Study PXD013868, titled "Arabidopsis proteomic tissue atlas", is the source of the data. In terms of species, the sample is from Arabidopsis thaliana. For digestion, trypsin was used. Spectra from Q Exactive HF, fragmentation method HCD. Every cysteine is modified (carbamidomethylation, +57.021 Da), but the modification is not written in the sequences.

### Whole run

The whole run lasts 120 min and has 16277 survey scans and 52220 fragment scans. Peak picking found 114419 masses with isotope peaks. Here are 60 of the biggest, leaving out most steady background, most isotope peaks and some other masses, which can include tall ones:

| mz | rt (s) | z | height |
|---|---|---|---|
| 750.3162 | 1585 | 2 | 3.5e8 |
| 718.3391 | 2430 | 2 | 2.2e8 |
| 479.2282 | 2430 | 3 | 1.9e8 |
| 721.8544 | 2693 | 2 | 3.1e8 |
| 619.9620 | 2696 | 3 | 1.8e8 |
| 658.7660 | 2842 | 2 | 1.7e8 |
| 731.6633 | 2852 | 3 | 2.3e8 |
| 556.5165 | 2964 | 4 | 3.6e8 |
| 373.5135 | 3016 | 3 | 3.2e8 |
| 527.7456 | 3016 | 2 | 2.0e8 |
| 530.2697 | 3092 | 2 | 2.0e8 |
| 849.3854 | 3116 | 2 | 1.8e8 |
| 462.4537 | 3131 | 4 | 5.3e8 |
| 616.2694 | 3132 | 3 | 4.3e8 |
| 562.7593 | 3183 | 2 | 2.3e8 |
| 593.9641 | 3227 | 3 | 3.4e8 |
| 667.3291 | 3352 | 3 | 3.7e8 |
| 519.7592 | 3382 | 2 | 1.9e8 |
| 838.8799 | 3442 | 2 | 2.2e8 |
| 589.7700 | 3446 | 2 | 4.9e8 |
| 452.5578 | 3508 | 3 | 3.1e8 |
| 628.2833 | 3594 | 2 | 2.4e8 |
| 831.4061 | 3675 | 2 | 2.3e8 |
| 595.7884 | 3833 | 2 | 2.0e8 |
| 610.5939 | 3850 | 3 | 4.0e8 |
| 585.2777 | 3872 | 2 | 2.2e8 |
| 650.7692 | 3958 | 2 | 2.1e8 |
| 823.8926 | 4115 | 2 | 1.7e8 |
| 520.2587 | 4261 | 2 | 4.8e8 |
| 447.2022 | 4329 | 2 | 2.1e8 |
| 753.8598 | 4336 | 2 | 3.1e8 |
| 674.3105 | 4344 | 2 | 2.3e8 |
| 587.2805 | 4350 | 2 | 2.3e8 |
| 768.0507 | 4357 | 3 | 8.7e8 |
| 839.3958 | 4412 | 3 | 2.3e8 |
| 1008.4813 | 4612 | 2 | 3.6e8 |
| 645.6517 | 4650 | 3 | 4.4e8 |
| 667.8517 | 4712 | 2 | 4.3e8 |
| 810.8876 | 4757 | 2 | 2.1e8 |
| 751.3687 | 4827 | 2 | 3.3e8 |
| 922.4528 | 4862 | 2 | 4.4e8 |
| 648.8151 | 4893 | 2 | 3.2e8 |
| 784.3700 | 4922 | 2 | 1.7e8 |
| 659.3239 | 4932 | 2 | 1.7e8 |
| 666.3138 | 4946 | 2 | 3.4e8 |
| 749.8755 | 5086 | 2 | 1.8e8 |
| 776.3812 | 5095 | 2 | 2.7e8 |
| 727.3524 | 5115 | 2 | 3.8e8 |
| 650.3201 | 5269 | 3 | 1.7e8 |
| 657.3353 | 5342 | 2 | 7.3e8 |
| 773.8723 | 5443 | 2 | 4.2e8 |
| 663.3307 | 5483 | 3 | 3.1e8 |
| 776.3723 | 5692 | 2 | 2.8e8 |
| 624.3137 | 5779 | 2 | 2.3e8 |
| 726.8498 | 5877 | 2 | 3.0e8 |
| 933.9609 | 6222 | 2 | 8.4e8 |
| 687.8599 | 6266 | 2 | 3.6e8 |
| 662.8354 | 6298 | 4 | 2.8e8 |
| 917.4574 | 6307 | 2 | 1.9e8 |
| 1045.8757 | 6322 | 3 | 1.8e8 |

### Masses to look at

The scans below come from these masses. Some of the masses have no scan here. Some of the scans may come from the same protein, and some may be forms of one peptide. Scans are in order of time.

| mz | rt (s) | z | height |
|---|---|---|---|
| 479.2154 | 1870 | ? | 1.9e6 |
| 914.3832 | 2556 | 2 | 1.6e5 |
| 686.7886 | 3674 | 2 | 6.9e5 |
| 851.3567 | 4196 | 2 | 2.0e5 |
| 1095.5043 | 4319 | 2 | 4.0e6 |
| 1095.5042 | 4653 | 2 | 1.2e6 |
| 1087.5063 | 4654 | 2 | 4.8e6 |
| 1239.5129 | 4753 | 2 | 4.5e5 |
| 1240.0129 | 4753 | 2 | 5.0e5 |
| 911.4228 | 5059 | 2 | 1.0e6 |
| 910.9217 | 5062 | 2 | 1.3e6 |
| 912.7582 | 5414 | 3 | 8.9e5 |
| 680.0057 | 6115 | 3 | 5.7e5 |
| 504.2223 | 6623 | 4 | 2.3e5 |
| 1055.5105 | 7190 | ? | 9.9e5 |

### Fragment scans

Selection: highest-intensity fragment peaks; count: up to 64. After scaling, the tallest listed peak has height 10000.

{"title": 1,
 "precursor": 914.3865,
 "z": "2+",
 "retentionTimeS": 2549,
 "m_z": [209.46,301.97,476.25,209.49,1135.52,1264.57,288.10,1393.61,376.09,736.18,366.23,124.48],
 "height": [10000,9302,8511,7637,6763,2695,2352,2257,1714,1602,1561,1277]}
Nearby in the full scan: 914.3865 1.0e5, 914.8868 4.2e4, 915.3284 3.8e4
Best hit: SSMEEEGDATSDISQNK
Estimated confidence: 90%
Protein: Auxilin-like protein 1 (AUL1, Q9FWS1)
Marked peaks:
288.10	b3-H2O
476.25	y4
1135.52	y11
1264.57	y12
1393.61	y13

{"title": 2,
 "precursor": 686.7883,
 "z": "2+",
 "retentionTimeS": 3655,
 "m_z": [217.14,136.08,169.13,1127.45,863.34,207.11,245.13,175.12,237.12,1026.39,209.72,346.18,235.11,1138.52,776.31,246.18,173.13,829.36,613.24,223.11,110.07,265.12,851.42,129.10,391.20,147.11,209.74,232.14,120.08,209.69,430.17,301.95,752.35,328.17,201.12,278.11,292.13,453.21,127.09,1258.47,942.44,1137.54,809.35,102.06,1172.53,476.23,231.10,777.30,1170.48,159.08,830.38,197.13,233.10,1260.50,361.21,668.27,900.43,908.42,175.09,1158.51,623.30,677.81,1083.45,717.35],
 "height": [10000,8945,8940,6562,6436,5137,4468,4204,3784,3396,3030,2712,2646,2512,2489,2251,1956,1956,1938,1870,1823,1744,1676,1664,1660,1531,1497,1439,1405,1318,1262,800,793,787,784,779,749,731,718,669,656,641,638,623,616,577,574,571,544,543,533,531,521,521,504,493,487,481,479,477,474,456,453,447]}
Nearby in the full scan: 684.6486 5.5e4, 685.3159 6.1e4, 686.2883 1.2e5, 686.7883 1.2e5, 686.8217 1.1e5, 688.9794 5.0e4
Best hit: LMTYSYCYDR via the M+1 peak
Estimated confidence: 99%
Protein: Probable xyloglucan endotransglucosylase/hydrolase protein 27 (XTH27, Q8LDS2)
Marked peaks:
136.08	Imm-Y
175.12	y1
217.14	a2
233.10	int MT
237.12	int TY-CO
245.13	b2
265.12	int TY
328.17	b3-H2O
346.18	b3
453.21	y3
613.24	y4
776.31	y5
863.34	y6
1026.39	y7
1127.45	y8
1258.47	y9

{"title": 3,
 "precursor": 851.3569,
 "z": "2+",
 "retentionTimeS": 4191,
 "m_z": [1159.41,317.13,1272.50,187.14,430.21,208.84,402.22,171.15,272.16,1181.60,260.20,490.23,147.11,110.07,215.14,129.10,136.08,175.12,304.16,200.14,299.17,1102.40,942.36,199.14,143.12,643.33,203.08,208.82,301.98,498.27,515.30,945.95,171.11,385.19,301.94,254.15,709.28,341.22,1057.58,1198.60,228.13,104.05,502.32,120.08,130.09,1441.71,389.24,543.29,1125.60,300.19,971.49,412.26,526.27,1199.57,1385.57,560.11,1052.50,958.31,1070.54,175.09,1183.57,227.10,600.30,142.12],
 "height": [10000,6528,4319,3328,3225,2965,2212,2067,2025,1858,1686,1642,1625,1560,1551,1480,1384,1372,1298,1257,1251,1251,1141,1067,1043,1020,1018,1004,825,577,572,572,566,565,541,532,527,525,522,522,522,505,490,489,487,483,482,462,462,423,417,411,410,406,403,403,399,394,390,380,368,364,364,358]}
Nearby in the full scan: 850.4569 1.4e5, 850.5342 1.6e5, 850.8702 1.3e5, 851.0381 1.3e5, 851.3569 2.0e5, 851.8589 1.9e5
Best hit: MANLLGCCYEGEER
Estimated confidence: 99%
Protein: Serine/threonine-protein kinase BSK7 (BSK7, F4I3M3)
Marked peaks:
104.05	Imm-M
136.08	Imm-Y
143.12	int LG-CO
171.11	int LG
175.09	a2
175.12	y1
200.14	int NL-CO
203.08	b2
228.13	int NL
299.17	int ANL
304.16	y2
317.13	b3
341.22	int NLL
402.22	a4
430.21	b4
490.23	y4
515.30	a5
526.27	b5-NH3
543.29	b5
942.36	y7
1102.40	y8
1159.41	y9
1272.50	y10
1385.57	y11

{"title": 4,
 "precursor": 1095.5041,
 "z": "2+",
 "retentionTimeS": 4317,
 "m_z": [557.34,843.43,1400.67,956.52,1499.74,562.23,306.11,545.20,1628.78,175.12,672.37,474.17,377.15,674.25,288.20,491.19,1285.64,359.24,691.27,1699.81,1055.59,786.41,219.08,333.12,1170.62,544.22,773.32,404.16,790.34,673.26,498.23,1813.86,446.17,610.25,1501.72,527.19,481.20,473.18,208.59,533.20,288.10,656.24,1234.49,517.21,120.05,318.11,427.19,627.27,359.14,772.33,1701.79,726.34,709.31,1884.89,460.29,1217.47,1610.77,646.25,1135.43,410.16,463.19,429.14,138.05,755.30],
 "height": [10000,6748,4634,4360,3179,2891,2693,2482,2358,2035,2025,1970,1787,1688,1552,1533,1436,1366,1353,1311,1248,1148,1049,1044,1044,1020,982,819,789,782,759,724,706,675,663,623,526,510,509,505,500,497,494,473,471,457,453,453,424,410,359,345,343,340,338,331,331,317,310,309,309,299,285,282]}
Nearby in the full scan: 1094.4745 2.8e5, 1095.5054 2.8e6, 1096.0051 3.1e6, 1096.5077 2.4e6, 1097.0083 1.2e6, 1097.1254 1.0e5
Best hit: SAM[Oxidation]ANAEVDDDVLGNDPTALR
Estimated confidence: 99%
Protein: Probable low-specificity L-threonine aldolase 2 (THA2, Q9FPH3)
Marked peaks:
175.12	y1
219.08	int AM[Oxidation]
288.10	b3-H2O
288.20	y2
306.11	b3
333.12	int M[Oxidation]AN
359.14	b4-H2O
359.24	y3
377.15	b4
404.16	int AM[Oxidation]AN
427.19	b5-CH4SO
460.29	y4
473.18	b5-H2O
474.17	b5-NH3
491.19	b5
498.23	b6-CH4SO
544.22	b6-H2O
545.20	b6-NH3
557.34	y5
562.23	b6
627.27	b7-CH4SO
672.37	y6
673.26	b7-H2O
674.25	b7-NH3
691.27	b7
726.34	b8-CH4SO
772.33	b8-H2O
773.32	b8-NH3
786.41	y7
790.34	b8
843.43	y8
956.52	y9
1055.59	y10
1170.62	y11
1217.47	b12-NH3
1234.49	b12
1285.64	y12
1400.67	y13
1499.74	y14
1610.77	y15-H2O
1628.78	y15
1699.81	y16
1813.86	y17
1884.89	y18

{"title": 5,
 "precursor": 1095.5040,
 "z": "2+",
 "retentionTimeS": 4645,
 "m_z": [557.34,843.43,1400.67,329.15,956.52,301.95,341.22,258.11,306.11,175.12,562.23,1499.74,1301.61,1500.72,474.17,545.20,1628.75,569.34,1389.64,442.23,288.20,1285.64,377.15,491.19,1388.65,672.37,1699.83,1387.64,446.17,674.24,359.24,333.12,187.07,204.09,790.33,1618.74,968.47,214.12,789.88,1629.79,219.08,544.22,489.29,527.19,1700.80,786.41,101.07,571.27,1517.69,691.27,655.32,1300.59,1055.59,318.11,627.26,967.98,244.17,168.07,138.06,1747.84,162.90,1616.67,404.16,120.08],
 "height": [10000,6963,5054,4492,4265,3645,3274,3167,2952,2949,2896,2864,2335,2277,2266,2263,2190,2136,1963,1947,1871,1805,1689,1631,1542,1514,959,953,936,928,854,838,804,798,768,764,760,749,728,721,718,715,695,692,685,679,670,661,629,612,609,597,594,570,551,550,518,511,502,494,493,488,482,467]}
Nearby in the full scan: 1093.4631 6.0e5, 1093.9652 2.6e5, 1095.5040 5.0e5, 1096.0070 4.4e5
Same precursor as scan 4, but 5 min later. Shared peaks include scan 4's y8, y9, y10, y12, y13, y14, y15 and y16.
Best hit: SAM[Oxidation]ANAEVDDDVLGNDPTALR
Estimated confidence: 99%
Protein: Probable low-specificity L-threonine aldolase 2 (THA2, Q9FPH3)
Marked peaks:
175.12	y1
219.08	int AM[Oxidation]
288.20	y2
306.11	b3
333.12	int M[Oxidation]AN
359.24	y3
377.15	b4
404.16	int AM[Oxidation]AN
474.17	b5-NH3
491.19	b5
544.22	b6-H2O
545.20	b6-NH3
557.34	y5
562.23	b6
672.37	y6
674.24	b7-NH3
691.27	b7
786.41	y7
790.33	b8
843.43	y8
956.52	y9
1055.59	y10
1285.64	y12
1400.67	y13
1499.74	y14
1628.75	y15
1699.83	y16

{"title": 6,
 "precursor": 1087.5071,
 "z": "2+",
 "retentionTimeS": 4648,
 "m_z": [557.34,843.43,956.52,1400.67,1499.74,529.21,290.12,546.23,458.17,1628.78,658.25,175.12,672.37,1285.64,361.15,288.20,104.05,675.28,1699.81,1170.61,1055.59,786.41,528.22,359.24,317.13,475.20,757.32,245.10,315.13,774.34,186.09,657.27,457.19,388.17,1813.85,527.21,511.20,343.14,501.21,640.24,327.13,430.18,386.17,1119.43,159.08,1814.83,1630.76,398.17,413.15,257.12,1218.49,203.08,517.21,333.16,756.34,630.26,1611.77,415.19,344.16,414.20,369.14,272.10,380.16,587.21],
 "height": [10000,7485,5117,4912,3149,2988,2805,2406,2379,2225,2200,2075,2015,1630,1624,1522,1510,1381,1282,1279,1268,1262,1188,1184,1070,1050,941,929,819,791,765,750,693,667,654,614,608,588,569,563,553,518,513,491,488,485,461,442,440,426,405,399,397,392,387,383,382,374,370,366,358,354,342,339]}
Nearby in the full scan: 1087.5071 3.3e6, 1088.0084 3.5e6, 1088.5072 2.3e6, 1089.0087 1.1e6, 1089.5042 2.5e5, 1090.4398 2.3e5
Against scan 5, the neutral mass is about 15.99 Da lighter. Shared peaks include scan 5's y8, y9, y10, y12, y13, y14, y15 and y16. Shifted by that mass: that scan's b3 to 290.12, b4 to 361.15, b5 to 475.20, b6 to 546.23, b7 to 675.28.
Best hit: SAMANAEVDDDVLGNDPTALR
Estimated confidence: 99%
Protein: Probable low-specificity L-threonine aldolase 2 (THA2, Q9FPH3)
Marked peaks:
104.05	Imm-M
159.08	b2
175.12	y1
186.09	int AN
203.08	int AM
257.12	int ANA
272.10	b3-H2O
288.20	y2
290.12	b3
315.13	int NAE
317.13	int MAN
327.13	int NDP
333.16	a4
343.14	b4-H2O
359.24	y3
361.15	b4
386.17	int ANAE
388.17	int AMAN
457.19	b5-H2O
458.17	b5-NH3
475.20	b5
528.22	b6-H2O
529.21	b6-NH3
546.23	b6
557.34	y5
657.27	b7-H2O
658.25	b7-NH3
672.37	y6
675.28	b7
756.34	b8-H2O
757.32	b8-NH3
774.34	b8
786.41	y7
843.43	y8
956.52	y9
1055.59	y10
1119.43	b11
1170.61	y11
1218.49	b12
1285.64	y12
1400.67	y13
1499.74	y14
1628.78	y15
1699.81	y16
1813.85	y17

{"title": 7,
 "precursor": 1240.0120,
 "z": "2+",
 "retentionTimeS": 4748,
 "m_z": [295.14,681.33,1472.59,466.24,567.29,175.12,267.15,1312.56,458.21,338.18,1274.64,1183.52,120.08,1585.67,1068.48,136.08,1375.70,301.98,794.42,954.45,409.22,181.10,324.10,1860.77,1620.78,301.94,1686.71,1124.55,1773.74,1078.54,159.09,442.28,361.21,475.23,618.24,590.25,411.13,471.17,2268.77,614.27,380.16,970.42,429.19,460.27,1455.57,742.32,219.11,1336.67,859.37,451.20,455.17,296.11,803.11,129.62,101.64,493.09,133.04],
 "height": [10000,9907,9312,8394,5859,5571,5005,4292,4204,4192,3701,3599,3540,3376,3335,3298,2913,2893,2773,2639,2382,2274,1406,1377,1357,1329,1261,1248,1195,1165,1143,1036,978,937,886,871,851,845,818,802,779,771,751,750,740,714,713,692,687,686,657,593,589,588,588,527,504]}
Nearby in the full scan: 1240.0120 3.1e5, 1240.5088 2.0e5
Best hit: FFYCSSTLCEDNCINTGAYR via the M+1 peak
Estimated confidence: 99%
Protein: Putative defensin-like protein 190 (At2g22807, Q2V467)
Marked peaks:
120.08	Imm-F
133.04	Imm-C(cam)
136.08	Imm-Y
175.12	y1
267.15	a2
295.14	b2
324.10	int YC
338.18	y2
409.22	y3
411.13	int YCS
458.21	b3
466.24	y4
471.17	int FYC
567.29	y5
618.24	b4
681.33	y6
794.42	y7
954.45	y8
1068.48	y9
1183.52	y10
1312.56	y11
1455.57	y12-NH3
1472.59	y12
1585.67	y13
1686.71	y14
1773.74	y15
1860.77	y16

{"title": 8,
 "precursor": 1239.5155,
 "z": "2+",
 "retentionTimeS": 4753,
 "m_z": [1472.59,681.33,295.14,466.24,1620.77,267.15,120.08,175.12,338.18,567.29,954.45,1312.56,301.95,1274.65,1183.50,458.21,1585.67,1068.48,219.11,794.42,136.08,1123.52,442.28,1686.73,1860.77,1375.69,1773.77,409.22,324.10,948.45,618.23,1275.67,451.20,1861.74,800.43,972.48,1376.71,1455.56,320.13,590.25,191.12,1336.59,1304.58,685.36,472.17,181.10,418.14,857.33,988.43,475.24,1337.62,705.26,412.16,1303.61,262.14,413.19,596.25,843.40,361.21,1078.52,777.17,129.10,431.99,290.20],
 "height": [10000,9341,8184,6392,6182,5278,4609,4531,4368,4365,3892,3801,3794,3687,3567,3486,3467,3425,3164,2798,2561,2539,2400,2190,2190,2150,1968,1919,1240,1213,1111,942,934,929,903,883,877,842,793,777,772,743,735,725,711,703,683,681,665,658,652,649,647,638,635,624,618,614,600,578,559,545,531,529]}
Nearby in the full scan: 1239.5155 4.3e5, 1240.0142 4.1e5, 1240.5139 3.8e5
Best hit: FFYCSSTLCEDNCINTGAYR
Estimated confidence: 99%
Protein: Putative defensin-like protein 190 (At2g22807, Q2V467)
Marked peaks:
120.08	Imm-F
136.08	Imm-Y
175.12	y1
267.15	a2
295.14	b2
324.10	int YC
338.18	y2
409.22	y3
458.21	b3
466.24	y4
567.29	y5
590.25	a4
618.23	b4
681.33	y6
705.26	b5
794.42	y7
954.45	y8
988.43	b8-H2O
1068.48	y9
1312.56	y11
1455.56	y12-NH3
1472.59	y12
1585.67	y13
1686.73	y14
1773.77	y15
1860.77	y16

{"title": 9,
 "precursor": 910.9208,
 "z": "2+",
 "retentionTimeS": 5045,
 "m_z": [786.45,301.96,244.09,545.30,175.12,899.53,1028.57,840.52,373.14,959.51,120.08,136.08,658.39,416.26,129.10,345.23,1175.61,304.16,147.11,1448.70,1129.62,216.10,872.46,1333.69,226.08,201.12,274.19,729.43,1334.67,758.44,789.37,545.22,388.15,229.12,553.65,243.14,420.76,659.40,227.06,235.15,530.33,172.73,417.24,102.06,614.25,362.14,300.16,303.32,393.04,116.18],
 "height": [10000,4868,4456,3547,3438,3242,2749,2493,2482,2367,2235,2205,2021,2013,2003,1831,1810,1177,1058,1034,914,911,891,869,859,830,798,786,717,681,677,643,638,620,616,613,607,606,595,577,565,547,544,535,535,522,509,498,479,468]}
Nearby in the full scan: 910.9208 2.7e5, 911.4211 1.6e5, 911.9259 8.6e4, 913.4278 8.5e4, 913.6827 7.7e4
Best hit: NEEDGTM[Oxidation]EIGAIEAAVR
Estimated confidence: 99%
Protein: Probable low-specificity L-threonine aldolase 2 (THA2, Q9FPH3)
Marked peaks:
102.06	Imm-E
175.12	y1
216.10	a2
226.08	b2-H2O
227.06	b2-NH3
243.14	int EI
244.09	b2
274.19	y2
345.23	y3
373.14	b3
416.26	y4
545.30	y5
658.39	y6
729.43	y7
786.45	y8
789.37	y15²⁺
899.53	y9
1028.57	y10
1175.61	y11
1333.69	y13
1448.70	y14

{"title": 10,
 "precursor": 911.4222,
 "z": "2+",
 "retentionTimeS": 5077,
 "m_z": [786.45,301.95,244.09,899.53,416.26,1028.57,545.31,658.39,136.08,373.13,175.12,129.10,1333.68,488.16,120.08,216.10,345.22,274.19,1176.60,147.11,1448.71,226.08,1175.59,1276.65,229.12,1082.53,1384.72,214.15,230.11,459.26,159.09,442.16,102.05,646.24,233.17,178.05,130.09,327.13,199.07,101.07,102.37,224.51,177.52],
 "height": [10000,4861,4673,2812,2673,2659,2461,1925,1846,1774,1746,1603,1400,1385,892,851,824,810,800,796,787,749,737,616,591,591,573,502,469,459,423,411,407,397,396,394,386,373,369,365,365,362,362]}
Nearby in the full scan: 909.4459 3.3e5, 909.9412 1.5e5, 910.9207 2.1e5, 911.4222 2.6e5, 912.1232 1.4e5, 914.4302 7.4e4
Best hit: NEEDGTM[Oxidation]EIGAIEAAVR via the M+1 peak
Estimated confidence: 99%
Protein: Probable low-specificity L-threonine aldolase 2 (THA2, Q9FPH3)
Marked peaks:
102.05	Imm-E
175.12	y1
216.10	a2
226.08	b2-H2O
244.09	b2
274.19	y2
345.22	y3
373.13	b3
416.26	y4
488.16	b4
545.31	y5
646.24	b6
658.39	y6
786.45	y8
899.53	y9
1028.57	y10
1175.59	y11
1176.60	y11 13C
1276.65	y12
1333.68	y13
1448.71	y14

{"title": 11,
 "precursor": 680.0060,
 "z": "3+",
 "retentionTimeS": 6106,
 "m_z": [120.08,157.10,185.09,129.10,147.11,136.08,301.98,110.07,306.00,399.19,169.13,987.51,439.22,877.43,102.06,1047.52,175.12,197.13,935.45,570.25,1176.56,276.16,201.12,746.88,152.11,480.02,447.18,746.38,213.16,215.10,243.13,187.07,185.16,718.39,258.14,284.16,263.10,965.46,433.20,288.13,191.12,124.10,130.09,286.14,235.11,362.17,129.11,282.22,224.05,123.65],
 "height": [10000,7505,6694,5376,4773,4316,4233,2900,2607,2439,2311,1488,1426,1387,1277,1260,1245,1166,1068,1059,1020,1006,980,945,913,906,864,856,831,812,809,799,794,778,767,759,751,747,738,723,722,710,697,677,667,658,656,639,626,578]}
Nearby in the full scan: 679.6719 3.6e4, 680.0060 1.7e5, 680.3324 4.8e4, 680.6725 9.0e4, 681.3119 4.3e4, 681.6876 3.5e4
Best hit: SPVDFTTLELHNLMYEK via the M+1 peak
Estimated confidence: 99%
Protein: THO complex subunit 5A (THO5A, F4HRC1)
Marked peaks:
102.06	Imm-E
110.07	Imm-H
120.08	Imm-F
129.10	y1-H2O
130.09	y1-NH3
136.08	Imm-Y
147.11	y1
157.10	a2
169.13	int PV-CO
185.09	b2
197.13	int PV
215.10	int VD
235.11	int DF-CO
243.13	int LE
258.14	y2-H2O
263.10	int DF
276.16	y2
284.16	b3
362.17	int VDF
399.19	b4
439.22	y3
570.25	y4
746.38	y12²⁺
877.43	y14²⁺
1047.52	y8
1176.56	y9

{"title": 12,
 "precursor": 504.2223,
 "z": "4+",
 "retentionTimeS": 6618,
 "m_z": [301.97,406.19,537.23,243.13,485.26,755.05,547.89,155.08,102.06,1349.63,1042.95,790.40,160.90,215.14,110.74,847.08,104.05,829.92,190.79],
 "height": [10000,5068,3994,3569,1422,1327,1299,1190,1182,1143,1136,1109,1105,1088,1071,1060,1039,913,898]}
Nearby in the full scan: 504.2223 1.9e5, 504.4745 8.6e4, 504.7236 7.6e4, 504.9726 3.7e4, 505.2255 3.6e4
Best hit: unidentified

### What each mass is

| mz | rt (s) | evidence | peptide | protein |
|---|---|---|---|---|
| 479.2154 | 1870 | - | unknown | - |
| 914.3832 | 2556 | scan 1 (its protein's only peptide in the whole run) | SSMEEEGDATSDISQNK | AUL1 (rests on one peptide) |
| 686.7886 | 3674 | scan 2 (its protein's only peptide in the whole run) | LMTYSYCYDR via the M+1 peak | XTH27 (rests on one peptide) |
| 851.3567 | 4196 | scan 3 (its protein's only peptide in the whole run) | MANLLGCCYEGEER | BSK7 (rests on one peptide) |
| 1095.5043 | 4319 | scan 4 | SAM[Oxidation]ANAEVDDDVLGNDPTALR | THA2 |
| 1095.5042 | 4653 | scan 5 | SAM[Oxidation]ANAEVDDDVLGNDPTALR | THA2 |
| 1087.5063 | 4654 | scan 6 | SAMANAEVDDDVLGNDPTALR | THA2 |
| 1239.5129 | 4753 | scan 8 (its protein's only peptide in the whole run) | FFYCSSTLCEDNCINTGAYR | At2g22807 (rests on one peptide) |
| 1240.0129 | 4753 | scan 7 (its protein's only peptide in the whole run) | FFYCSSTLCEDNCINTGAYR via the M+1 peak | At2g22807 (rests on one peptide) |
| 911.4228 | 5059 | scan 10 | NEEDGTM[Oxidation]EIGAIEAAVR via the M+1 peak | THA2 |
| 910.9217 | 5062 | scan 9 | NEEDGTM[Oxidation]EIGAIEAAVR | THA2 |
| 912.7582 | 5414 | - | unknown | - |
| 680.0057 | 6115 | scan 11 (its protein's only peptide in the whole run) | SPVDFTTLELHNLMYEK via the M+1 peak | THO5A (rests on one peptide) |
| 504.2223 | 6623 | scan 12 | unknown | - |
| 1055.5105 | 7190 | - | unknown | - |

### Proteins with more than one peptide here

- Scans 4, 5, 6, 9 and 10: 2 peptides of Probable low-specificity L-threonine aldolase 2 (THA2, Q9FPH3). These scans cover residues 26-46 and 114-130 of its 355 residues.